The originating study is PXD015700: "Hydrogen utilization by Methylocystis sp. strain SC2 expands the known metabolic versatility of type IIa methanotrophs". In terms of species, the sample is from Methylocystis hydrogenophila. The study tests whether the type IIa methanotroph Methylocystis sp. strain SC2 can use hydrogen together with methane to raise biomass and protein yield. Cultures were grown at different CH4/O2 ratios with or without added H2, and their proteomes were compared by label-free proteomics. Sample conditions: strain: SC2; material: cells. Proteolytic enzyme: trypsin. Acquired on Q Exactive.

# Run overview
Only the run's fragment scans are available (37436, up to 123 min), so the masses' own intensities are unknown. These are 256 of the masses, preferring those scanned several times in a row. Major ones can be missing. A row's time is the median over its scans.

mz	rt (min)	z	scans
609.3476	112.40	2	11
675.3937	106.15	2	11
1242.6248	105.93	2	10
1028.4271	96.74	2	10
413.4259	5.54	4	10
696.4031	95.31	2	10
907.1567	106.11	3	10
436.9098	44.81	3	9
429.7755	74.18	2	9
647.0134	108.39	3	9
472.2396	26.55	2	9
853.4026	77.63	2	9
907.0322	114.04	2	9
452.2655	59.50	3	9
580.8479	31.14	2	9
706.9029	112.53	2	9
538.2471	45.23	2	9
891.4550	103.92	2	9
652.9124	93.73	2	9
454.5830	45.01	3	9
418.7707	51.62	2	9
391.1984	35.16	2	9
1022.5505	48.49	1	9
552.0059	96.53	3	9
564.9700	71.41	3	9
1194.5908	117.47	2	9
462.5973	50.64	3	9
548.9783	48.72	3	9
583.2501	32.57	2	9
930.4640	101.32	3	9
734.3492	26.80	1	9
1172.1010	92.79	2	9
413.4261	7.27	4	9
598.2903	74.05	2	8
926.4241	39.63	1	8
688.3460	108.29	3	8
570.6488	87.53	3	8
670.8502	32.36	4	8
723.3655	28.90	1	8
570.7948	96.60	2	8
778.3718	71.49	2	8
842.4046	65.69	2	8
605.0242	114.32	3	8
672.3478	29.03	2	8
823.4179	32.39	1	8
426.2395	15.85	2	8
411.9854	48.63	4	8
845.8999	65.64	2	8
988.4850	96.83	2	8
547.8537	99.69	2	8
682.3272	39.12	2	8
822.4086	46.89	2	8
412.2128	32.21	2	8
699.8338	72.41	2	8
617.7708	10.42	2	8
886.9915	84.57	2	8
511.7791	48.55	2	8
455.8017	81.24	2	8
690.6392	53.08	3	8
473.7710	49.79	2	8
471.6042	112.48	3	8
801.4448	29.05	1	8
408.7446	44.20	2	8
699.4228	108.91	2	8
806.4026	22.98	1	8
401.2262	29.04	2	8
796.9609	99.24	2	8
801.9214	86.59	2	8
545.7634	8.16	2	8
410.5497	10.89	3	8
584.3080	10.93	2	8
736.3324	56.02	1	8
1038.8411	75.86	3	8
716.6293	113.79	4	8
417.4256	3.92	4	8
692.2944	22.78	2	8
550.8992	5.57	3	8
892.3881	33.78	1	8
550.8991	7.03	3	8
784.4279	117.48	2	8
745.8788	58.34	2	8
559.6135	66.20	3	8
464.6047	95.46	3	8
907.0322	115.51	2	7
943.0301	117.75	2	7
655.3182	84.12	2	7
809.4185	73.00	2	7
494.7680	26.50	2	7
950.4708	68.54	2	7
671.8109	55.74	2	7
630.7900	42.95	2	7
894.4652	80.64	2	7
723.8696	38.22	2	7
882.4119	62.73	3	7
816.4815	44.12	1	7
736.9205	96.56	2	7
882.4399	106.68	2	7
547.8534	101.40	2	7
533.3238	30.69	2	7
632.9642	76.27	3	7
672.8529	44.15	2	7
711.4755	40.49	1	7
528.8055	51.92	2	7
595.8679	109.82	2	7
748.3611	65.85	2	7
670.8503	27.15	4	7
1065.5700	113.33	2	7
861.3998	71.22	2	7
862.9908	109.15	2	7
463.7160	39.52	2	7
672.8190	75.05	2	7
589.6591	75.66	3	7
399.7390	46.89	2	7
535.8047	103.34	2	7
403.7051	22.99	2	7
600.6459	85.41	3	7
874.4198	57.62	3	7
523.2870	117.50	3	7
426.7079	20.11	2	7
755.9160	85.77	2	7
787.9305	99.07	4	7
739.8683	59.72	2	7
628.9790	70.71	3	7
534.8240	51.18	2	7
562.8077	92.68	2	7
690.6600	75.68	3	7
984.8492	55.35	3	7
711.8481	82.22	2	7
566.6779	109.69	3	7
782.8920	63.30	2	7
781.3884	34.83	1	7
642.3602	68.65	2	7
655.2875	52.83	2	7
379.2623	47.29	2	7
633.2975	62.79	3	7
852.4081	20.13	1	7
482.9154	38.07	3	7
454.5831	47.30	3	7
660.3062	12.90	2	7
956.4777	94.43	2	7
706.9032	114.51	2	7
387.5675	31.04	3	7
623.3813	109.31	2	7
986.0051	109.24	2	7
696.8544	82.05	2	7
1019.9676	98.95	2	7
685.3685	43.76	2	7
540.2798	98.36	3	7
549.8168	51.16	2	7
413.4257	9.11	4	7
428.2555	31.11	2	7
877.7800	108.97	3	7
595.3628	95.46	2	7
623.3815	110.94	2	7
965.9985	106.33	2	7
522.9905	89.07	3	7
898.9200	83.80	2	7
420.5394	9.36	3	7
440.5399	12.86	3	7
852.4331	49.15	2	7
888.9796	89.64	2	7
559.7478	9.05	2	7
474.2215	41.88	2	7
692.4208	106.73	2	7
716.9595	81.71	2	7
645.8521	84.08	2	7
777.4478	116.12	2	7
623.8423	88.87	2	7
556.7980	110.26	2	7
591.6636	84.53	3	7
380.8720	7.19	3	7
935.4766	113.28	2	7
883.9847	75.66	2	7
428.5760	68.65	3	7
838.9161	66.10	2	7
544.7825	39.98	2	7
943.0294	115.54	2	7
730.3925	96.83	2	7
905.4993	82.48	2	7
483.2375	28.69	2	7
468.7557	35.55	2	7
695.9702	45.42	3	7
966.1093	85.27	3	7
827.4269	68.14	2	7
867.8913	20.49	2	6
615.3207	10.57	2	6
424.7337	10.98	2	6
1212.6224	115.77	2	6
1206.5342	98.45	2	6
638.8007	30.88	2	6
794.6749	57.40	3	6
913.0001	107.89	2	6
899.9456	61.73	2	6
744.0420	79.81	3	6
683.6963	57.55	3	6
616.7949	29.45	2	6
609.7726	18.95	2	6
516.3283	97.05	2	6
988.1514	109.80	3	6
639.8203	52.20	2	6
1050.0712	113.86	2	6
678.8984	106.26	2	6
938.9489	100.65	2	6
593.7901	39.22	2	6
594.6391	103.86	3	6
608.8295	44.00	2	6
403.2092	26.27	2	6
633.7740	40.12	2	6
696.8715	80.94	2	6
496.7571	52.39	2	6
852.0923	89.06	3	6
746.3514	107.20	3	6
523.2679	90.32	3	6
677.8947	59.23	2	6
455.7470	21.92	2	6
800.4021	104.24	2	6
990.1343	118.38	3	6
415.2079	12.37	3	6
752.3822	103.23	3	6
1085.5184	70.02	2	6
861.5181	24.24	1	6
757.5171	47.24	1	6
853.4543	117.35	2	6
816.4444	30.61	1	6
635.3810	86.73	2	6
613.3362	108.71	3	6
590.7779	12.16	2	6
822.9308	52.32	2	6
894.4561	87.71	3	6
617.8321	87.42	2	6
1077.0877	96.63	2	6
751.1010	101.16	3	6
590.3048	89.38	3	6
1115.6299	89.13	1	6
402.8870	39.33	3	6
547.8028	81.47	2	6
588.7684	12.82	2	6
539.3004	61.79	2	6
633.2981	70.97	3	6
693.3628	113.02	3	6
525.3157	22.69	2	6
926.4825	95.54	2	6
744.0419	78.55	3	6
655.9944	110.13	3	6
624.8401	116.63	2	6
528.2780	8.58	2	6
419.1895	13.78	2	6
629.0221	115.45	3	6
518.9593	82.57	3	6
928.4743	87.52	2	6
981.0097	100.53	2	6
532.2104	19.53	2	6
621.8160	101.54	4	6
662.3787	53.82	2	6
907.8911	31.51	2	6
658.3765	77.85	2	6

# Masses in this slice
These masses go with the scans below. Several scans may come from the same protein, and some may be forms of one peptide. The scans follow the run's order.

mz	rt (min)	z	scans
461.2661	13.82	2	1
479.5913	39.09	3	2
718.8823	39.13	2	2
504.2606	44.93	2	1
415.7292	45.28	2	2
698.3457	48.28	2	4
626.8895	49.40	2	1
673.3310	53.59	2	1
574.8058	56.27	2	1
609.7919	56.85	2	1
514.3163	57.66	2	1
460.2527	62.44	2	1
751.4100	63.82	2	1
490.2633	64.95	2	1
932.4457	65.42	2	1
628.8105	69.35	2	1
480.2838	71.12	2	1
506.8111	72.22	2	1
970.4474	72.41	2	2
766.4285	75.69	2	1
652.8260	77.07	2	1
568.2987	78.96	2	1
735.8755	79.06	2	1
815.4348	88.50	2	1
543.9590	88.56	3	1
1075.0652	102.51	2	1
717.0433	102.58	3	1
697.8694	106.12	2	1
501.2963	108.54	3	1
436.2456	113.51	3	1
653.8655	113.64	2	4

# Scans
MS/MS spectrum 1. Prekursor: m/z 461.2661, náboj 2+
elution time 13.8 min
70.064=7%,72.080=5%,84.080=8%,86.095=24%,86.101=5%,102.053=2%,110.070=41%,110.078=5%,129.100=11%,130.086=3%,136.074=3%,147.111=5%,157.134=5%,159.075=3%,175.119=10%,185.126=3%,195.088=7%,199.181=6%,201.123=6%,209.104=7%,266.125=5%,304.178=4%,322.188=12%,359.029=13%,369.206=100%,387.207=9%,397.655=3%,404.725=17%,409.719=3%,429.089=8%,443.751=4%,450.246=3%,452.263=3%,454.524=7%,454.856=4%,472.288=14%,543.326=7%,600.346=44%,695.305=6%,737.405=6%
Top hit: LAHGAPVTR (99%)
Fragment ions:
- y_1 +R, 175.119
- y_4 +PVT, 472.288
- y_5 +A, 543.326
- y_6 +G, 600.346
- y_7 +H, 737.405
- y_7^2+, 369.206
- y_8^2+ +A, 404.725
- b_2 +LA, 185.126
- b_3 +H, 322.188
- b_5 +GA, 450.246
- b_3-H2O, 304.178
- a_2, 157.134
- p-H2O^2+, 452.263
- int(HG), 195.088
- int(VT), 201.123
- int(AH), 209.104
- int(AHG), 266.125
- immonium P, 70.064
- immonium V, 72.080
- immonium L/I, 86.095
- immonium H, 110.070

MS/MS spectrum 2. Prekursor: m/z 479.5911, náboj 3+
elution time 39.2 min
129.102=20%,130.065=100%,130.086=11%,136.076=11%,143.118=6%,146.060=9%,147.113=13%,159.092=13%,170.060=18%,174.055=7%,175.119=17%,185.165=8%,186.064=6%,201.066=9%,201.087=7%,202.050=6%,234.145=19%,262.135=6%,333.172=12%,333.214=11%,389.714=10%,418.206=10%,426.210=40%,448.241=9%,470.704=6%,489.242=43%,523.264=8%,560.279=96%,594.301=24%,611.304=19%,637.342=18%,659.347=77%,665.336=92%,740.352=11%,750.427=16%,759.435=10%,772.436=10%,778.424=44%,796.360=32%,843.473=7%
Top hit: RPGDPAAIVAANER (99%)
Fragment ions:
- y_1 +R, 175.119
- y_3 +NE, 418.206
- y_4 +A, 489.242
- y_5 +A, 560.279
- y_6 +V, 659.347
- y_7 +I, 772.436
- y_8 +A, 843.473
- b_4, 426.210
- b_5 +P, 523.264
- b_5^2+, 262.135
- b_6 +A, 594.301
- b_7 +A, 665.336
- b_7^2+, 333.172
- b_8 +I, 778.424
- b_8^2+, 389.714
- a_7, 637.342
- a_8, 750.427

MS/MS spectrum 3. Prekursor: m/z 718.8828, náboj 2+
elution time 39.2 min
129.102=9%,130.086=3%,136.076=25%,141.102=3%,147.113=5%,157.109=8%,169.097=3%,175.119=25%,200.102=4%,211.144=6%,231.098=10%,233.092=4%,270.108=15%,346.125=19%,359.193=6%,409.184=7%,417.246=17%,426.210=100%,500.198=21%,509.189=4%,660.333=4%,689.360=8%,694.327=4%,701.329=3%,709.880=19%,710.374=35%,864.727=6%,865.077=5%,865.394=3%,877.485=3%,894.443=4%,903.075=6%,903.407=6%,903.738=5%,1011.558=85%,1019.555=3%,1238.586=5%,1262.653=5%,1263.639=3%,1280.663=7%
Top hit: RPGDPAAIVAANER (90%)
Fragment ions:
- y_1 +R, 175.119
- y_10, 1011.558
- y_13 +PGD, 1280.663
- b_4, 426.210
- b_9, 877.485
- b_11 +AA, 1019.555
- b_13 +NE, 1262.653
- y_1-H2O, 157.109
- y_13-NH3, 1263.639
- b_4-NH3, 409.184
- p-H2O^2+, 709.880
- p-NH3^2+, 710.374
- int(PA-CO), 141.102
- int(PA), 169.097
- int(PGD), 270.108

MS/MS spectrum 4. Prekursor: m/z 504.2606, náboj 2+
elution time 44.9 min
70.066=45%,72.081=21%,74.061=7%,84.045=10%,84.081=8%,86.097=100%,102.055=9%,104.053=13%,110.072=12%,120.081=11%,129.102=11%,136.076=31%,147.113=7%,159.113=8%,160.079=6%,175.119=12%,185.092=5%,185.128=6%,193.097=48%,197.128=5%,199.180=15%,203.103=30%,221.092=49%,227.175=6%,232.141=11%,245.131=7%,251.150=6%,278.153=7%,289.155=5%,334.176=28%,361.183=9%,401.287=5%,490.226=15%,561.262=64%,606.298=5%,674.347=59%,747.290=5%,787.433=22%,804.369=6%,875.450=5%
Top hit: GYLLAQ(deam)EGR (99%)
Fragment ions:
- y_1 +R, 175.119
- y_2 +G, 232.141
- y_3 +E, 361.183
- y_4 +Q(deam), 490.226
- y_5 +A, 561.262
- y_6 +L, 674.347
- y_7 +L, 787.433
- b_2 +GY, 221.092
- b_3 +L, 334.176
- a_2, 193.097
- int(LA), 185.128
- int(LL-CO), 199.180
- int(LL), 227.175
- immonium E-H2O, 84.045
- immonium L/I, 86.097
- immonium E, 102.055
- immonium Y, 136.076

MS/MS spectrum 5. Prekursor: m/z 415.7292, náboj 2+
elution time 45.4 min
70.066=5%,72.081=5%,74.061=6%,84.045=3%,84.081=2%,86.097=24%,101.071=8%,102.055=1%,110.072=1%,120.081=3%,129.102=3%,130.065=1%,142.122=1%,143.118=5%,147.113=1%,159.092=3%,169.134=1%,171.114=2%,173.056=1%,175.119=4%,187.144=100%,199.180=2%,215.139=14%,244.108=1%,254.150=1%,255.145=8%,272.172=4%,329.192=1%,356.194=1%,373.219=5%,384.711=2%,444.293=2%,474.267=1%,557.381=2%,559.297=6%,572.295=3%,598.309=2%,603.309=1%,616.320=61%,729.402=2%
Top hit: TLGWTPR (99%)
Fragment ions:
- y_1 +R, 175.119
- y_2 +P, 272.172
- y_3 +T, 373.219
- y_5 +GW, 616.320
- y_6 +L, 729.402
- b_2 +TL, 215.139
- y_2-NH3, 255.145
- y_3-NH3, 356.194
- y_5-H2O, 598.309
- b_3-H2O, 254.150
- a_1, 74.061
- a_2, 187.144
- int(LG-CO), 143.118
- int(LG), 171.114
- int(GW), 244.108
- immonium P, 70.066
- immonium L/I, 86.097
- immonium W, 159.092

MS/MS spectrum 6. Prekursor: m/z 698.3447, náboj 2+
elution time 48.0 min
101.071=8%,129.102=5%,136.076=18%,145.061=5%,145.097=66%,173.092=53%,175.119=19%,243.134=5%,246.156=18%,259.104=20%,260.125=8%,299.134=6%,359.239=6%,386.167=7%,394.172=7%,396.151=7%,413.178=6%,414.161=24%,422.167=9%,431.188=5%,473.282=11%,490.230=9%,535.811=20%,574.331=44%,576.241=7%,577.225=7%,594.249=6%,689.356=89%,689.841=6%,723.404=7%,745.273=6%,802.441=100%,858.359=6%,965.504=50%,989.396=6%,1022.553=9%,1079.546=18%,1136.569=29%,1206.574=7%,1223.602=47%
Top hit: unassigned

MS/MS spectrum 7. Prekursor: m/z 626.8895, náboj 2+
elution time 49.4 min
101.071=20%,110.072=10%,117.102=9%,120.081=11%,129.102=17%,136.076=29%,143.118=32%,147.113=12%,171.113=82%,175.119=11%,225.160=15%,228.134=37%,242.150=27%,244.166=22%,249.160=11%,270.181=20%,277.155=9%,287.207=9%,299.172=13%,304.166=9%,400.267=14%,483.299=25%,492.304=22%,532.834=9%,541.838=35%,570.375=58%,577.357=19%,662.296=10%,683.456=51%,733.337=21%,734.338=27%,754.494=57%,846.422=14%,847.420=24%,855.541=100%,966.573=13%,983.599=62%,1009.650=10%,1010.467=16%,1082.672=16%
Top hit: VAVQTALGLRPK (99%)
Fragment ions:
- y_1 +K, 147.113
- y_2 +P, 244.166
- y_3 +R, 400.267
- y_5 +GL, 570.375
- y_6 +L, 683.456
- y_7 +A, 754.494
- y_8 +T, 855.541
- y_9 +Q, 983.599
- y_9^2+, 492.304
- y_10 +V, 1082.672
- y_10^2+, 541.838
- y_11^2+ +A, 577.357
- b_2 +VA, 171.113
- b_3 +V, 270.181
- y_1-H2O, 129.102
- y_9-NH3, 966.573
- y_9-H2O^2+, 483.299
- y_10-H2O^2+, 532.834
- a_2, 143.118
- int(VQ), 228.134
- int(ALG), 242.150
- int(AVQ), 299.172
- immonium Q, 101.071

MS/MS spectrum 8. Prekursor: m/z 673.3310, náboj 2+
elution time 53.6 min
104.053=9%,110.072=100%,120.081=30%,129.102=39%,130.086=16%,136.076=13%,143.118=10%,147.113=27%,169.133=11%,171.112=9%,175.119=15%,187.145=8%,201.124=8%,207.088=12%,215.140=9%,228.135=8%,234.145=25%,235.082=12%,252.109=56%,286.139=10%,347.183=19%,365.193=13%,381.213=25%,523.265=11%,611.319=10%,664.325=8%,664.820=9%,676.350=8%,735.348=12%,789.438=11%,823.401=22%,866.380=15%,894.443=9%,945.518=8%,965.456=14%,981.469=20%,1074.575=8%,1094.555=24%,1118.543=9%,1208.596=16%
Top hit: HNLSAPDMVFSK (99%)
Fragment ions:
- y_1 +K, 147.113
- y_2 +S, 234.145
- y_3 +F, 381.213
- y_5 +MV, 611.319
- y_7 +PD, 823.401
- y_8 +A, 894.443
- y_9 +S, 981.469
- y_10 +L, 1094.555
- y_11 +N, 1208.596
- b_2 +HN, 252.109
- b_3 +L, 365.193
- b_5 +SA, 523.265
- b_7 +PD, 735.348
- b_8 +M, 866.380
- b_9 +V, 965.456
- y_1-H2O, 129.102
- y_1-NH3, 130.086
- b_2-NH3, 235.082
- b_3-H2O, 347.183
- p-H2O^2+, 664.325
- p-NH3^2+, 664.820
- int(LS), 201.124
- int(NL), 228.135
- immonium M, 104.053
- immonium H, 110.072
- immonium F, 120.081

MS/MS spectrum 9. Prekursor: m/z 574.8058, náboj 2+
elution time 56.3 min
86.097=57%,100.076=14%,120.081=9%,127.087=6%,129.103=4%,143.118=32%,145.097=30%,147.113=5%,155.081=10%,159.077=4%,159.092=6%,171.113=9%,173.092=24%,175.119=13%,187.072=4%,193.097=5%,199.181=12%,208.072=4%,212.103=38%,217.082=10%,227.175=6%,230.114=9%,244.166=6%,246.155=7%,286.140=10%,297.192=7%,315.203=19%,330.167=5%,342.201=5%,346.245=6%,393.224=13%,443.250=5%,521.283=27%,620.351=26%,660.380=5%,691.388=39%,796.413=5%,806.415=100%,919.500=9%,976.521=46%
Top hit: ATGIDAVQFAR (99%)
Fragment ions:
- y_1 +R, 175.119
- y_2 +A, 246.155
- y_3 +F, 393.224
- y_4 +Q, 521.283
- y_5 +V, 620.351
- y_6 +A, 691.388
- y_7 +D, 806.415
- y_8 +I, 919.500
- y_9 +G, 976.521
- b_2 +AT, 173.092
- b_3 +G, 230.114
- b_2-H2O, 155.081
- b_3-H2O, 212.103
- a_2, 145.097
- int(GI-CO), 143.118
- int(TG), 159.077
- int(GI), 171.113
- int(DA), 187.072
- int(GID), 286.140
- immonium L/I, 86.097
- immonium F, 120.081

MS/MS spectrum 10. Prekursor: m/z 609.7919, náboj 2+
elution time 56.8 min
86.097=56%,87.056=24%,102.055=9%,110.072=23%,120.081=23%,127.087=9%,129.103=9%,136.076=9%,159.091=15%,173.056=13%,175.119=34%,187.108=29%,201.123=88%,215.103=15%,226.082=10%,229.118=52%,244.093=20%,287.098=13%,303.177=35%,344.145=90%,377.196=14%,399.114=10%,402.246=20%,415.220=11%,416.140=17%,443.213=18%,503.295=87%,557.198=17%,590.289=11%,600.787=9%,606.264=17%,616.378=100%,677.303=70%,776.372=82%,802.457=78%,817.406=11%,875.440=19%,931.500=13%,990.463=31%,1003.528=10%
Top hit: DLDVVANDMAR (99%)
Fragment ions:
- y_1 +R, 175.119
- y_3 +MA, 377.196
- y_5 +ND, 606.264
- y_6 +A, 677.303
- y_7 +V, 776.372
- y_8 +V, 875.440
- y_9 +D, 990.463
- b_2 +DL, 229.118
- b_3 +D, 344.145
- b_4 +V, 443.213
- a_2, 201.123
- a_4, 415.220
- p-H2O^2+, 600.787
- int(DV-CO), 187.108
- int(DV), 215.103
- immonium L/I, 86.097
- immonium N, 87.056
Probable second peptide in the scan: GDNEWITVGAR/2 at m/z 609.30, with b_2 173.056, b_3 287.098, y_3 303.177, y_4 402.246, b_4 416.140, y_5 503.295, y_6 616.378, y_7 802.457, y_8 931.500

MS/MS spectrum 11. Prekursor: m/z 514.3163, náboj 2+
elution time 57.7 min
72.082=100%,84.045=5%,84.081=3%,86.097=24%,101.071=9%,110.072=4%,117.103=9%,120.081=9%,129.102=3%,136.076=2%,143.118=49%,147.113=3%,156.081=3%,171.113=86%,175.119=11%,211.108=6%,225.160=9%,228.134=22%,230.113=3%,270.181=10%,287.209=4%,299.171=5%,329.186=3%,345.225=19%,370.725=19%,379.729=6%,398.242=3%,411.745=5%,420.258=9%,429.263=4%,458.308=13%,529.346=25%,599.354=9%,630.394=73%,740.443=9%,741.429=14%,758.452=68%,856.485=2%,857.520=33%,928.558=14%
Against scan 7, this peptide measures about 225.15 Da lighter. Shared peaks include scan 7's b_2 and b_3. Shifted by that mass: scan 7's y_3 to 175.119 (y_1 here), y_5 to 345.225 (y_3 here), y_6 to 458.308 (y_4 here), y_7 to 529.346 (y_5 here), y_8 to 630.394 (y_6 here).
Top hit: VAVQTALGLR (99%)
Fragment ions:
- y_1 +R, 175.119
- y_3 +GL, 345.225
- y_4 +L, 458.308
- y_5 +A, 529.346
- y_6 +T, 630.394
- y_7 +Q, 758.452
- y_7^2+, 379.729
- y_8 +V, 857.520
- y_8^2+, 429.263
- y_9 +A, 928.558
- b_2 +VA, 171.113
- b_3 +V, 270.181
- b_4 +Q, 398.242
- y_7-NH3, 741.429
- y_7-H2O^2+, 370.725
- y_8-H2O^2+, 420.258
- a_2, 143.118
- int(VQ), 228.134
- int(QT), 230.113
- int(AVQ), 299.171
- immonium V, 72.082
- immonium Q-NH3, 84.045
- immonium L/I, 86.097
- immonium Q, 101.071

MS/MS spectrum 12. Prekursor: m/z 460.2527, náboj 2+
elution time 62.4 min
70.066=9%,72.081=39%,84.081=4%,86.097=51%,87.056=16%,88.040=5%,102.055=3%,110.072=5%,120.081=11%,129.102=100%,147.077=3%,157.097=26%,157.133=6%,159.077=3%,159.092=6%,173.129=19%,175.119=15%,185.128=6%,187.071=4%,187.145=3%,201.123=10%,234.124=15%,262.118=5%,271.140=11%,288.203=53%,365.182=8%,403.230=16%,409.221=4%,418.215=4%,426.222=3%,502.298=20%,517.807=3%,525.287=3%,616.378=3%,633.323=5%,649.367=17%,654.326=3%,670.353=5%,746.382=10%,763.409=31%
Top hit: GVNFVDLR (99%)
Fragment ions:
- y_1 +R, 175.119
- y_2 +L, 288.203
- y_3 +D, 403.230
- y_4 +V, 502.298
- y_5 +F, 649.367
- y_6 +N, 763.409
- b_2 +GV, 157.097
- b_3 +N, 271.140
- y_6-NH3, 746.382
- a_2, 129.102
- int(NF-CO), 234.124
- int(NF), 262.118
- immonium V, 72.081
- immonium L/I, 86.097
- immonium N, 87.056
- immonium D, 88.040
- immonium F, 120.081

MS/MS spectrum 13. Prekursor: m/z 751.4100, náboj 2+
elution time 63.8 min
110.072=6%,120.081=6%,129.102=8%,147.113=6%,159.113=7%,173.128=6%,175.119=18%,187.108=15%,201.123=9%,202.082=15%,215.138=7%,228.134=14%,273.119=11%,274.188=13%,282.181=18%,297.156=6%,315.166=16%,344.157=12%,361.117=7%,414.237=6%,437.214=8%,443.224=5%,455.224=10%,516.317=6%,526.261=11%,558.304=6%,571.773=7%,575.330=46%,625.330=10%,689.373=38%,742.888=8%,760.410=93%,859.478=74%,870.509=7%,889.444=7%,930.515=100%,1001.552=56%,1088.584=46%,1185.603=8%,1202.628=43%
Top hit: VSINSAAVANPGFVR (99%)
Fragment ions:
- y_1 +R, 175.119
- y_2 +V, 274.188
- y_5 +PGF, 575.330
- y_6 +N, 689.373
- y_7 +A, 760.410
- y_8 +V, 859.478
- y_9 +A, 930.515
- y_10 +A, 1001.552
- y_11 +S, 1088.584
- y_12 +N, 1202.628
- b_2 +VS, 187.108
- b_4 +IN, 414.237
- y_5-NH3, 558.304
- y_12-NH3, 1185.603
- b_3-H2O, 282.181
- b_7-H2O, 625.330
- a_2, 159.113
- int(SI-CO), 173.128
- int(SI), 201.123
- int(NS), 202.082
- int(IN), 228.134
- int(NSA), 273.119
- int(SIN-H2O), 297.156
- int(SIN), 315.166
- int(NSAA), 344.157
- immonium F, 120.081

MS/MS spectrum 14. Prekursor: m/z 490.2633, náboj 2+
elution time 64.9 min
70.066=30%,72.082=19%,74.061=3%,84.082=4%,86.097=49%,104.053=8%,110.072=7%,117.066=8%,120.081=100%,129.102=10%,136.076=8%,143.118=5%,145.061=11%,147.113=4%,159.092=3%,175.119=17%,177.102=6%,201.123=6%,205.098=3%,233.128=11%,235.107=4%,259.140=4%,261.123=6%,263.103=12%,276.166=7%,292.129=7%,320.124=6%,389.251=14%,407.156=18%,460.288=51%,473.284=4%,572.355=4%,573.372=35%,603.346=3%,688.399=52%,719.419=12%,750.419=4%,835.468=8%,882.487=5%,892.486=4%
Top hit: SGFDIALTR (99%)
Fragment ions:
- y_1 +R, 175.119
- y_2 +T, 276.166
- y_3 +L, 389.251
- y_4 +A, 460.288
- y_5 +I, 573.372
- y_6 +D, 688.399
- y_7 +F, 835.468
- y_8 +G, 892.486
- b_2 +SG, 145.061
- b_3 +F, 292.129
- b_4 +D, 407.156
- y_2-NH3, 259.140
- a_2, 117.066
- int(GF-CO), 177.102
- int(GF), 205.098
- int(FD-CO), 235.107
- int(FD), 263.103
- int(GFD), 320.124
- immonium T, 74.061
- immonium L/I, 86.097
- immonium F, 120.081

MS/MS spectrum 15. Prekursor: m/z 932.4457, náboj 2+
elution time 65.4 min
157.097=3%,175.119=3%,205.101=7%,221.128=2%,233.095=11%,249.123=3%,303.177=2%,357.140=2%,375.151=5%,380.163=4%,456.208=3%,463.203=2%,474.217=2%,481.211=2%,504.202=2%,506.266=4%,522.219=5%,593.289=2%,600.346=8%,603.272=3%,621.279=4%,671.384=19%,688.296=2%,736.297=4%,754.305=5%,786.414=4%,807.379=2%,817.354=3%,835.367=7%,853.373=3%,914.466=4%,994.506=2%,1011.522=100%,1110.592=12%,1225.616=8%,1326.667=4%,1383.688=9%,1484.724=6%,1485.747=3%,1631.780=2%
Top hit: unknown

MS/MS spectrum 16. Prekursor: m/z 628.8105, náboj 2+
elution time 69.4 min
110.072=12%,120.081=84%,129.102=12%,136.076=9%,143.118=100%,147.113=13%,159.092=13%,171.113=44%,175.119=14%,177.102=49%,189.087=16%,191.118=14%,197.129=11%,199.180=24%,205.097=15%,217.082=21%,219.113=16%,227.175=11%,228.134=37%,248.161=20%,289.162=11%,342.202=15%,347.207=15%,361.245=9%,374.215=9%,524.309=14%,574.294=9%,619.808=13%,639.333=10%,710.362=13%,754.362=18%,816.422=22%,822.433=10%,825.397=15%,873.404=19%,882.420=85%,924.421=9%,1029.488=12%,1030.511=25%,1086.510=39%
Top hit: GLGFGADDYLTK (99%)
Fragment ions:
- y_1 +K, 147.113
- y_2 +T, 248.161
- y_3 +L, 361.245
- y_4 +Y, 524.309
- y_5 +D, 639.333
- y_6 +D, 754.362
- y_7 +A, 825.397
- y_8 +G, 882.420
- y_9 +F, 1029.488
- y_10 +G, 1086.510
- b_2 +GL, 171.113
- b_3 +G, 228.134
- y_1-H2O, 129.102
- a_2, 143.118
- p-H2O^2+, 619.808
- int(GF-CO), 177.102
- int(GF), 205.097
- immonium F, 120.081
- immonium Y, 136.076

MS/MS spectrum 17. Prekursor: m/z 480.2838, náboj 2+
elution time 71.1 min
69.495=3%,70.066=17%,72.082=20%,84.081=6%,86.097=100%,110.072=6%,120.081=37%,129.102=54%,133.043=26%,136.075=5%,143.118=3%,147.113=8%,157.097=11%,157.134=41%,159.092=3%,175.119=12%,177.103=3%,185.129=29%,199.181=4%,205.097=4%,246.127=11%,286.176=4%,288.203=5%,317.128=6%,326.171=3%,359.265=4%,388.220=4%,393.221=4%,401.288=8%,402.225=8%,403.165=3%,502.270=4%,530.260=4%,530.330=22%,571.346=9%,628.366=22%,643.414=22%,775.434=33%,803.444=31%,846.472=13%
Top hit: LAFGPDLVK (80%)
Fragment ions:
- y_1 +K, 147.113
- y_3 +LV, 359.265
- y_5 +PD, 571.346
- y_5^2+, 286.176
- y_6 +G, 628.366
- y_7 +F, 775.434
- y_7^2+, 388.220
- y_8 +A, 846.472
- b_2 +LA, 185.129
- y_1-H2O, 129.102
- a_2, 157.134
- int(FG-CO), 177.103
- int(FG), 205.097
- int(PDL), 326.171
- immonium P, 70.066
- immonium V, 72.082
- immonium K-NH3, 84.081
- immonium L/I, 86.097
- immonium F, 120.081

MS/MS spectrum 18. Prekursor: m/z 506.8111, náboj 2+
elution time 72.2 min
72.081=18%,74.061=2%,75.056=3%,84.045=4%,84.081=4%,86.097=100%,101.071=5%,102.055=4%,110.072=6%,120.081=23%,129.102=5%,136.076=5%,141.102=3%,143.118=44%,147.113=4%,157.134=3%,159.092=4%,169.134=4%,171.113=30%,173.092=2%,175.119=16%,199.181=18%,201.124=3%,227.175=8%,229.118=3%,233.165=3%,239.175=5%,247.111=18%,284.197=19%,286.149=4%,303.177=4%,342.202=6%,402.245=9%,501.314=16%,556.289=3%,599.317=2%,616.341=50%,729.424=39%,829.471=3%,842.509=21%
Top hit: GILLDVVQR (99%)
Fragment ions:
- y_1 +R, 175.119
- y_2 +Q, 303.177
- y_3 +V, 402.245
- y_4 +V, 501.314
- y_5 +D, 616.341
- y_6 +L, 729.424
- y_7 +L, 842.509
- b_2 +GI, 171.113
- b_3 +L, 284.197
- y_2-NH3, 286.149
- y_5-NH3, 599.317
- a_2, 143.118
- int(IL-CO), 199.181
- int(LD-CO), 201.124
- int(IL), 227.175
- int(LD), 229.118
- int(LLD), 342.202
- immonium V, 72.081
- immonium Q-NH3, 84.045
- immonium L/I, 86.097
- immonium Q, 101.071

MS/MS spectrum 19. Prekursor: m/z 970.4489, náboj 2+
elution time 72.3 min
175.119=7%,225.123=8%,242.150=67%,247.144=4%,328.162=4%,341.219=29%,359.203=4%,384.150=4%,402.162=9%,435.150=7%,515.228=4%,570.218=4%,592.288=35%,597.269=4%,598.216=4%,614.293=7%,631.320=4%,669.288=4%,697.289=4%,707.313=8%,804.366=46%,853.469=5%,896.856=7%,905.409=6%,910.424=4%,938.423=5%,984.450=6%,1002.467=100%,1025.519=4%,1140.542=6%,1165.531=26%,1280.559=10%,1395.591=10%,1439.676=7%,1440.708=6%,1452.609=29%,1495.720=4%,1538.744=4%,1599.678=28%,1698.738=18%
Top hit: LQVFGDDYPTPDGTC(cam)VR (99%)
Fragment ions:
- y_1 +R, 175.119
- y_5, 592.288
- y_6 +D, 707.313
- y_7 +P, 804.366
- y_8 +T, 905.409
- y_9 +P, 1002.467
- y_10 +Y, 1165.531
- y_11 +D, 1280.559
- y_12 +D, 1395.591
- y_13 +G, 1452.609
- y_14 +F, 1599.678
- y_15 +V, 1698.738
- b_2 +LQ, 242.150
- b_3 +V, 341.219
- b_8, 938.423
- y_9-H2O, 984.450
- b_2-NH3, 225.123
- int(VF), 247.144
- int(FGDD), 435.150
Probable second peptide in the scan: DGSAAVADIDGDSYELITK/2 at m/z 970.46, with b_5 402.162, y_7 853.469, y_9 1025.519, y_10 1140.542

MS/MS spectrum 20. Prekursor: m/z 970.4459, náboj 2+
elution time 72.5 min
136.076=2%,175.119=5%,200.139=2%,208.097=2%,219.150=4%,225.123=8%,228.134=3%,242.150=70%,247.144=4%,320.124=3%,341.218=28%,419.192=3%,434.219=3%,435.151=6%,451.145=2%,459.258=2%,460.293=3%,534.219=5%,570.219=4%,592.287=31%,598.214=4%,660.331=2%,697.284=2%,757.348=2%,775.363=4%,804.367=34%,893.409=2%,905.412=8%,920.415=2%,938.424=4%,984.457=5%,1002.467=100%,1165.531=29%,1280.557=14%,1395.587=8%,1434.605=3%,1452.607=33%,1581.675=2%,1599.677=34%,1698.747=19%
Same precursor as scan 19 and at about the same time. Recurring here: scan 19's y_8, y_9, y_10, y_11, y_12, y_13, y_14 and y_15.
Top hit: LQVFGDDYPTPDGTC(cam)VR (99%)
Fragment ions:
- y_1 +R, 175.119
- y_3 +C(cam)V, 434.219
- y_5 +GT, 592.287
- y_7 +PD, 804.367
- y_8 +T, 905.412
- y_9 +P, 1002.467
- y_10 +Y, 1165.531
- y_11 +D, 1280.557
- y_12 +D, 1395.587
- y_13 +G, 1452.607
- y_14 +F, 1599.677
- y_15 +V, 1698.747
- b_2 +LQ, 242.150
- b_3 +V, 341.218
- b_6 +FGD, 660.331
- b_7 +D, 775.363
- b_8 +Y, 938.424
- y_9-H2O, 984.457
- y_13-H2O, 1434.605
- y_14-H2O, 1581.675
- b_2-NH3, 225.123
- b_7-H2O, 757.348
- b_8-H2O, 920.415
- int(QV-CO), 200.139
- int(VF-CO), 219.150
- int(QV), 228.134
- int(VF), 247.144
- int(FGD), 320.124
- int(VFGD), 419.192
- int(FGDD), 435.151
- int(GDDY), 451.145
- immonium Y, 136.076

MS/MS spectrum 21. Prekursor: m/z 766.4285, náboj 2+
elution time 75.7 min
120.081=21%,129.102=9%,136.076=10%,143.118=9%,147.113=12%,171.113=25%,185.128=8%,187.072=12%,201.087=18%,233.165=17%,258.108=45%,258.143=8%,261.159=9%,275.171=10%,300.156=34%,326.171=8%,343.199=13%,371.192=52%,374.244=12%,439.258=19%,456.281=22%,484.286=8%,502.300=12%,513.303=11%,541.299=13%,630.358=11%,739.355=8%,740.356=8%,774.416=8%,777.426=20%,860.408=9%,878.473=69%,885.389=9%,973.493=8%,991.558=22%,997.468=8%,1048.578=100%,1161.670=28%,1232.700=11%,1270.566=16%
Top hit: none found

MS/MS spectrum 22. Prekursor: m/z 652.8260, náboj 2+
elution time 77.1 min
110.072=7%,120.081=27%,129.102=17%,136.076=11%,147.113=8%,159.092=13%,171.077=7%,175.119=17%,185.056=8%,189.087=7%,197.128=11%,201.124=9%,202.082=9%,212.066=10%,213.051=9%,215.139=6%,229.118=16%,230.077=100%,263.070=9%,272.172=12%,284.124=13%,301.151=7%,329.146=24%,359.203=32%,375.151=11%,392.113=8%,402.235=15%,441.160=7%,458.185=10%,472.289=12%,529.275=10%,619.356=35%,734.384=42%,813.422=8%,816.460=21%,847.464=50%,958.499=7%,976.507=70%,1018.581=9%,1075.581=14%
Top hit: DNVELDFISPR (99%)
Fragment ions:
- y_1 +R, 175.119
- y_2 +P, 272.172
- y_3 +S, 359.203
- y_4 +I, 472.289
- y_5 +F, 619.356
- y_6 +D, 734.384
- y_7 +L, 847.464
- y_8 +E, 976.507
- y_9 +V, 1075.581
- b_2 +DN, 230.077
- b_3 +V, 329.146
- b_4 +E, 458.185
- y_8-H2O, 958.499
- b_2-H2O, 212.066
- b_2-NH3, 213.051
- b_4-NH3, 441.160
- a_2, 202.082
- a_3, 301.151
- int(IS), 201.124
- int(VE), 229.118
- immonium F, 120.081

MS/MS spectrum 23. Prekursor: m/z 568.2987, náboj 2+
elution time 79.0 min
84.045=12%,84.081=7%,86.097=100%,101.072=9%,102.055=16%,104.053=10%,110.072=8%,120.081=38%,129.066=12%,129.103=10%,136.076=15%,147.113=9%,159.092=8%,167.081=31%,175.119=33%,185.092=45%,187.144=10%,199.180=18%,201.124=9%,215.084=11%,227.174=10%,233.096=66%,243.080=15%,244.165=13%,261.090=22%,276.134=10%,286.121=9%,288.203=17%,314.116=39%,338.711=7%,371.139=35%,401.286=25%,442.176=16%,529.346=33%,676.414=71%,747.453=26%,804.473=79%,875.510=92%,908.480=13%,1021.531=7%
Top hit: EMAGAFQLLR (99%)
Fragment ions:
- y_1 +R, 175.119
- y_2 +L, 288.203
- y_3 +L, 401.286
- y_4 +Q, 529.346
- y_5 +F, 676.414
- y_5^2+, 338.711
- y_6 +A, 747.453
- y_7 +G, 804.473
- y_8 +A, 875.510
- b_2 +EM, 261.090
- b_2-H2O, 243.080
- b_3-H2O, 314.116
- b_4-H2O, 371.139
- b_5-H2O, 442.176
- a_1, 102.055
- a_2, 233.096
- int(AG), 129.066
- int(LL-CO), 199.180
- int(LL), 227.174
- int(FQ), 276.134
- immonium E-H2O, 84.045
- immonium L/I, 86.097
- immonium Q, 101.072
- immonium M, 104.053
- immonium F, 120.081

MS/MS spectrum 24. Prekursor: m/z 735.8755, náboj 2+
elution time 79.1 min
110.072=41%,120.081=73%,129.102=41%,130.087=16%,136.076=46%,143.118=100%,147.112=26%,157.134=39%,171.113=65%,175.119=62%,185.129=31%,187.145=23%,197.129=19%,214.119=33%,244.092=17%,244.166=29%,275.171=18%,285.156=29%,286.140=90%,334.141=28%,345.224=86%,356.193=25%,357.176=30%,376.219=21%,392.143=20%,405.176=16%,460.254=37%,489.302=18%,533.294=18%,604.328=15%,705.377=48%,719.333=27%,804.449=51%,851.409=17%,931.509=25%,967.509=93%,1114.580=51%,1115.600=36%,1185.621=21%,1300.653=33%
Top hit: AVDAFYVTDLTGAK (99%)
Fragment ions:
- y_1 +K, 147.112
- y_3 +GA, 275.171
- y_4 +T, 376.219
- y_5 +L, 489.302
- y_6 +D, 604.328
- y_7 +T, 705.377
- y_8 +V, 804.449
- y_9 +Y, 967.509
- y_10 +F, 1114.580
- y_11 +A, 1185.621
- y_12 +D, 1300.653
- b_2 +AV, 171.113
- b_3 +D, 286.140
- b_4 +A, 357.176
- y_1-H2O, 129.102
- y_1-NH3, 130.087
- a_2, 143.118
- int(DAF), 334.141
- immonium F, 120.081
- immonium Y, 136.076

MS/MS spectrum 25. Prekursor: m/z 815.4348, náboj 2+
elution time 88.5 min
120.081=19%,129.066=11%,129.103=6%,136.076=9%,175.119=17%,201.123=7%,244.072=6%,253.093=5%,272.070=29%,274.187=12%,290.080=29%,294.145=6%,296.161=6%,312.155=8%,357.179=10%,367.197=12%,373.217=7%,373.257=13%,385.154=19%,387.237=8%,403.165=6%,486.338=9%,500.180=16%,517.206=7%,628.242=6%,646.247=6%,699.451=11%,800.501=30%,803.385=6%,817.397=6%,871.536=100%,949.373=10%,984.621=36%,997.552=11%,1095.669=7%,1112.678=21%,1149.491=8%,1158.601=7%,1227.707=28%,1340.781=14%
Top hit: EC(cam)LDQIATNVLVVR (99%)
Fragment ions:
- y_1 +R, 175.119
- y_2 +V, 274.187
- y_3 +V, 373.257
- y_4 +L, 486.338
- y_6 +NV, 699.451
- y_7 +T, 800.501
- y_8 +A, 871.536
- y_9 +I, 984.621
- y_10 +Q, 1112.678
- y_11 +D, 1227.707
- y_12 +L, 1340.781
- b_2 +EC(cam), 290.080
- b_3 +L, 403.165
- b_5 +DQ, 646.247
- b_2-H2O, 272.070
- b_3-H2O, 385.154
- b_4-H2O, 500.180
- b_5-H2O, 628.242
- int(LDQ), 357.179
- int(C(cam)LDQ), 517.206

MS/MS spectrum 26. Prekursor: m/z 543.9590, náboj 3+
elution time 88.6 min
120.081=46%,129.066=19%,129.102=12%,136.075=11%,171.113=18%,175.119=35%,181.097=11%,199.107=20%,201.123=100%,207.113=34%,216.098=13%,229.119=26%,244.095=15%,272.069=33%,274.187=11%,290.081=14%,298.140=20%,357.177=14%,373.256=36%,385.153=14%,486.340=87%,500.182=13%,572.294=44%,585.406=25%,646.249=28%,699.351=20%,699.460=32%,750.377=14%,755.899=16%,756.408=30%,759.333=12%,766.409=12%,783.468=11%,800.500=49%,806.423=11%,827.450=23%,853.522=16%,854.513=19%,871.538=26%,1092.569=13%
The same neutral mass as scan 25, at another charge and at about the same time. Shared peaks include that scan's b_2, b_5, y_1, y_2, y_3, y_4, y_7 and y_8.
Top hit: EC(cam)LDQIATNVLVVR (99%)
Fragment ions:
- y_1 +R, 175.119
- y_2 +V, 274.187
- y_3 +V, 373.256
- y_4 +L, 486.340
- y_5 +V, 585.406
- y_7 +TN, 800.500
- y_8 +A, 871.538
- b_2 +EC(cam), 290.081
- b_5 +LDQ, 646.249
- b_6 +I, 759.333
- y_7-NH3, 783.468
- y_8-H2O, 853.522
- y_8-NH3, 854.513
- b_2-H2O, 272.069
- b_3-H2O, 385.153
- b_4-H2O, 500.182
- int(LD-CO), 201.123
- int(TN), 216.098
- int(LD), 229.119
- int(LDQ), 357.177

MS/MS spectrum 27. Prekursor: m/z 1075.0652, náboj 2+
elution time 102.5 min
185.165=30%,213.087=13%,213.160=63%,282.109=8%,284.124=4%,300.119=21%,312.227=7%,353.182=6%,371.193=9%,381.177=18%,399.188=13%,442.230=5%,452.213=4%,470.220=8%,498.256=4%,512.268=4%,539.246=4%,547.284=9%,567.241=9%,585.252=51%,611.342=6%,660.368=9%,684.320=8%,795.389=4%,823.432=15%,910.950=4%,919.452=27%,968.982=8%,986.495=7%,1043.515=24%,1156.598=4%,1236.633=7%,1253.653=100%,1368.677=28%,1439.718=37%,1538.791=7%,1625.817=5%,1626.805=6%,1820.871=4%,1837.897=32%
Top hit: IVVPDSVADPLGYYLNNTAK (99%)
Fragment ions:
- y_5, 547.284
- y_6 +L, 660.368
- y_7 +Y, 823.432
- y_8 +Y, 986.495
- y_9 +G, 1043.515
- y_10 +L, 1156.598
- y_11 +P, 1253.653
- y_12 +D, 1368.677
- y_13 +A, 1439.718
- y_14 +V, 1538.791
- y_15 +S, 1625.817
- y_17 +PD, 1837.897
- y_17^2+, 919.452
- y_18^2+ +V, 968.982
- b_2 +IV, 213.160
- b_3 +V, 312.227
- b_6 +PDS, 611.342
- y_11-NH3, 1236.633
- y_17-NH3, 1820.871
- a_2, 185.165
- int(PD), 213.087
- int(PDS-H2O), 282.109
- int(ADP), 284.124
- int(PDS), 300.119
- int(VPDS), 399.188
- int(PDSVAD), 585.252

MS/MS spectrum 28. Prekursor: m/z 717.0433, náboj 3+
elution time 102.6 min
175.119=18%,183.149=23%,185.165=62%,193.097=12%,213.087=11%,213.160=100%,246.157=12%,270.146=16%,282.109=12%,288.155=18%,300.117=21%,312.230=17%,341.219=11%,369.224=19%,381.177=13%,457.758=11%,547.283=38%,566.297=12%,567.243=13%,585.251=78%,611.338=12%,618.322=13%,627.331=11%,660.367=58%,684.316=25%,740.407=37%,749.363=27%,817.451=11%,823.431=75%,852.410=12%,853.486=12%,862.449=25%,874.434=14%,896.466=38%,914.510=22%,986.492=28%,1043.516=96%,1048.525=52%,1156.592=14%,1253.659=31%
Same neutral mass as scan 27, at another charge and at about the same time. Recurring here: that scan's b_6, y_5, y_6, y_7, y_8, y_9, y_10 and y_11.
Top hit: IVVPDSVADPLGYYLNNTAK (99%)
Fragment ions:
- y_5, 547.283
- y_6 +L, 660.367
- y_7 +Y, 823.431
- y_8 +Y, 986.492
- y_9 +G, 1043.516
- y_10 +L, 1156.592
- y_11 +P, 1253.659
- y_11^2+, 627.331
- b_2 +IV, 213.160
- b_3 +V, 312.230
- b_6 +PDS, 611.338
- b_9 +VAD, 896.466
- y_11-H2O^2+, 618.322
- a_2, 185.165
- int(PD), 213.087
- int(PDS-H2O), 282.109
- int(PDS), 300.117
- int(PDSVAD), 585.251

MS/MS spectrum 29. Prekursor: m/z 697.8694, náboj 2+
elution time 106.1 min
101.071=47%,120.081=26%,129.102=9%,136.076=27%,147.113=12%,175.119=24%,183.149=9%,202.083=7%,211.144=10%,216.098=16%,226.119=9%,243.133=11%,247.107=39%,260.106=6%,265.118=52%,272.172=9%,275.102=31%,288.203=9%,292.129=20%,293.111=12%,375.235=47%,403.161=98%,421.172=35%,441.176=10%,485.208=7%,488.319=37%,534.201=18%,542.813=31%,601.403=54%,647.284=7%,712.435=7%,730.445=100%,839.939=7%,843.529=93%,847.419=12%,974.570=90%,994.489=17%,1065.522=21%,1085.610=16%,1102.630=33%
Top hit: EYQMLELLSLR (99%)
Fragment ions:
- y_1 +R, 175.119
- y_2 +L, 288.203
- y_3 +S, 375.235
- y_4 +L, 488.319
- y_5 +L, 601.403
- y_6 +E, 730.445
- y_7 +L, 843.529
- y_8 +M, 974.570
- y_9 +Q, 1102.630
- b_2 +EY, 293.111
- b_3 +Q, 421.172
- y_6-H2O, 712.435
- y_9-NH3, 1085.610
- y_9-H2O^2+, 542.813
- b_2-H2O, 275.102
- b_3-H2O, 403.161
- b_4-H2O, 534.201
- b_5-H2O, 647.284
- a_2, 265.118
- int(LE), 243.133
- int(QM), 260.106
- int(YQ), 292.129
- immonium Q, 101.071
- immonium Y, 136.076
Probable second peptide in the scan: SGAIAFAMELMPR/2 at m/z 697.35, with b_3 216.098, y_2 272.172, y_7 847.419, y_8 994.489, y_9 1065.522

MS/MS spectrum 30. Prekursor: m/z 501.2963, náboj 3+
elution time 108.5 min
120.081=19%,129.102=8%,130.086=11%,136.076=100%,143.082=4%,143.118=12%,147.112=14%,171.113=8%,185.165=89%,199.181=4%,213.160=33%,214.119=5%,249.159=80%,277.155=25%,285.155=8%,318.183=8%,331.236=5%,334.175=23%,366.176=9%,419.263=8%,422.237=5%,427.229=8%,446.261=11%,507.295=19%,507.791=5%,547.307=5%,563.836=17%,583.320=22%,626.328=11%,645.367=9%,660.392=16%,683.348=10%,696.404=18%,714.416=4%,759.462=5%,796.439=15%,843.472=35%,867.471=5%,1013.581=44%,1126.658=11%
Top hit: VLYLGLFLHDIAK (99%)
Fragment ions:
- y_1 +K, 147.112
- y_3 +IA, 331.236
- y_4 +D, 446.261
- y_5 +H, 583.320
- y_6 +L, 696.404
- y_7 +F, 843.472
- y_7^2+, 422.237
- y_9 +GL, 1013.581
- y_9^2+, 507.295
- y_10 +L, 1126.658
- y_10^2+, 563.836
- y_11^2+ +Y, 645.367
- b_2 +VL, 213.160
- y_1-H2O, 129.102
- y_1-NH3, 130.086
- a_2, 185.165
- int(LG-CO), 143.118
- int(LG), 171.113
- int(LY-CO), 249.159
- int(LY), 277.155
- int(GLF), 318.183
- int(YLG), 334.175
- int(LHD), 366.176
- immonium F, 120.081
- immonium Y, 136.076

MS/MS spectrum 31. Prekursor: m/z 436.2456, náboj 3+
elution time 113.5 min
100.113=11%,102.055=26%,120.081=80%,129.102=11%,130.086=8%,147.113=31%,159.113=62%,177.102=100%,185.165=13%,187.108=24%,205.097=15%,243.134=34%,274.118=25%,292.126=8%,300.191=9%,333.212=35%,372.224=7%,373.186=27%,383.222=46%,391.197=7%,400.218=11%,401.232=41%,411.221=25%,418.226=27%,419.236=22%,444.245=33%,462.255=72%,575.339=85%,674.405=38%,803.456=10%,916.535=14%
Top hit: GFSVLEVIESVK (99%)
Fragment ions:
- y_1 +K, 147.113
- y_3 +SV, 333.212
- y_4 +E, 462.255
- y_5 +I, 575.339
- y_6 +V, 674.405
- y_7 +E, 803.456
- y_8 +L, 916.535
- b_2 +GF, 205.097
- b_3 +S, 292.126
- b_4 +V, 391.197
- y_1-H2O, 129.102
- y_1-NH3, 130.086
- y_4-H2O, 444.245
- b_3-H2O, 274.118
- b_4-H2O, 373.186
- a_2, 177.102
- int(SV-CO), 159.113
- int(SV), 187.108
- int(LE), 243.134
- int(SVL), 300.191
- immonium E, 102.055
- immonium F, 120.081

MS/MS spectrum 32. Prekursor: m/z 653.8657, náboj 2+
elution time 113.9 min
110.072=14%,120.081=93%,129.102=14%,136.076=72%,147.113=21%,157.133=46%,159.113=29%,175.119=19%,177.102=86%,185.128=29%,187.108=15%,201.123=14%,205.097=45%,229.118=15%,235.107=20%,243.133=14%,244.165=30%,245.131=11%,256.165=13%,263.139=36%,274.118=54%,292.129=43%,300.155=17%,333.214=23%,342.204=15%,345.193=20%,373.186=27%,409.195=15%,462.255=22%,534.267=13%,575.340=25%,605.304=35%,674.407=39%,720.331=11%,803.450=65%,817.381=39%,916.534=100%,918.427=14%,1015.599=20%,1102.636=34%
Same neutral mass as scan 31, at another charge and at about the same time. The peaks in common include scan 31's b_3, y_1, y_3, y_4, y_5, y_6, y_7 and y_8.
Top hit: GFSVLEVIESVK (99%)
Fragment ions:
- y_1 +K, 147.113
- y_3 +SV, 333.214
- y_4 +E, 462.255
- y_5 +I, 575.340
- y_6 +V, 674.407
- y_7 +E, 803.450
- y_8 +L, 916.534
- y_9 +V, 1015.599
- y_10 +S, 1102.636
- b_2 +GF, 205.097
- b_3 +S, 292.129
- y_1-H2O, 129.102
- b_3-H2O, 274.118
- b_4-H2O, 373.186
- a_2, 177.102
- int(SV-CO), 159.113
- int(SV), 187.108
- int(EV-CO), 201.123
- int(EV), 229.118
- int(FS), 235.107
- int(LE), 243.133
- int(VLE), 342.204
- immonium F, 120.081

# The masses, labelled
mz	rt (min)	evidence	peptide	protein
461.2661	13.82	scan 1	LAHGAPVTR	a variant or close relative of CHAD domain-containing protein (A0ABX6EI28)
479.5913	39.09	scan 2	RPGDPAAIVAANER	galE
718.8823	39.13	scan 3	RPGDPAAIVAANER	galE
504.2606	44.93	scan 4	GYLLAQ(deam)EGR	CHAD domain-containing protein (A0ABX6EI28)
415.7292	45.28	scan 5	TLGWTPR	galE
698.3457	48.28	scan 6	not assigned	-
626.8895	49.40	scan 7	VAVQTALGLRPK	galE
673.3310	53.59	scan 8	HNLSAPDMVFSK	Twin-arginine translocation signal domain-containing protein (A0A3G8MBX6)
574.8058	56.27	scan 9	ATGIDAVQFAR	hisF
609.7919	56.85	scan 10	DLDVVANDMAR	CHAD domain-containing protein (A0ABX6EI28)
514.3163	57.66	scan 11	VAVQTALGLR	galE
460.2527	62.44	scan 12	GVNFVDLR	hisF
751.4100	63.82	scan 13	VSINSAAVANPGFVR	hisF
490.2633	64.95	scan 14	SGFDIALTR	hisF
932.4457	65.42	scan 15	not assigned	-
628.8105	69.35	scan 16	GLGFGADDYLTK	Cell cycle response regulator CtrA (A0A3G8M359)
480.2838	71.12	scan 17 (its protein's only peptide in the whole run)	LAFGPDLVK (uncertain)	Fic family protein (A0A3G8MDM6), if the peptide is right (rests on one peptide)
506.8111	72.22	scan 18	GILLDVVQR	hisF
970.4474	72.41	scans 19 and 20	LQVFGDDYPTPDGTC(cam)VR	galE
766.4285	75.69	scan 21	not assigned	-
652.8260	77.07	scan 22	DNVELDFISPR	Twin-arginine translocation signal domain-containing protein (A0A3G8MBX6)
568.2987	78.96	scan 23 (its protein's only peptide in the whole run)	EMAGAFQLLR	Alpha/beta fold hydrolase (A0ABX6ELT0) (rests on one peptide)
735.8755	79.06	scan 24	AVDAFYVTDLTGAK	glnD
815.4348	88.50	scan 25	EC(cam)LDQIATNVLVVR	CHAD domain-containing protein (A0ABX6EI28)
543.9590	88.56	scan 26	EC(cam)LDQIATNVLVVR	CHAD domain-containing protein (A0ABX6EI28)
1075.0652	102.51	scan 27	IVVPDSVADPLGYYLNNTAK	galE
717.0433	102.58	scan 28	IVVPDSVADPLGYYLNNTAK	galE
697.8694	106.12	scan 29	EYQMLELLSLR	Cell cycle response regulator CtrA (A0A3G8M359)
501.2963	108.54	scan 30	VLYLGLFLHDIAK	glnD
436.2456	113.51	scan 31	GFSVLEVIESVK	galE
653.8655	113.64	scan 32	GFSVLEVIESVK	galE

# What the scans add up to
- Scans 1, 4, 10, 25 and 26: 4 peptides of CHAD domain-containing protein (F7D13_10525, A0ABX6EI28, Methylocystis rosea) or of its close relatives.
- Scans 2, 3, 5, 7, 11, 19, 20, 27, 28, 31 and 32: 7 peptides of UDP-glucose 4-epimerase (galE, A0ABX6ELG7, Methylocystis rosea). These scans cover residues 78-97, 194-222, 257-268, 283-296 and 300-306 of its 329 residues.
- Scans 8 and 22: 2 peptides of Twin-arginine translocation signal domain-containing protein (EHO51_14870, A0A3G8MBX6, Methylocystis rosea). These scans cover residues 55-65 and 309-320 of its 331 residues.
- Scans 9, 12, 13, 14 and 18: 5 peptides of Imidazole glycerol phosphate synthase subunit HisF (hisF, A0A3G8M6Y9, Methylocystis rosea). These scans cover residues 20-27, 60-68, 100-114, 149-159 and 181-189 of its 259 residues.
- Scans 16 and 29: 2 peptides of Cell cycle response regulator CtrA (EHO51_01805, A0A3G8M359, Methylocystis rosea). These scans cover residues 90-101 and 154-164 of its 233 residues.
- Scans 24 and 30: 2 peptides of Bifunctional uridylyltransferase/uridylyl-removing enzyme (glnD, A0A3G8M4F3, Methylocystis rosea). These scans cover residues 538-550 and 889-902 of its 936 residues.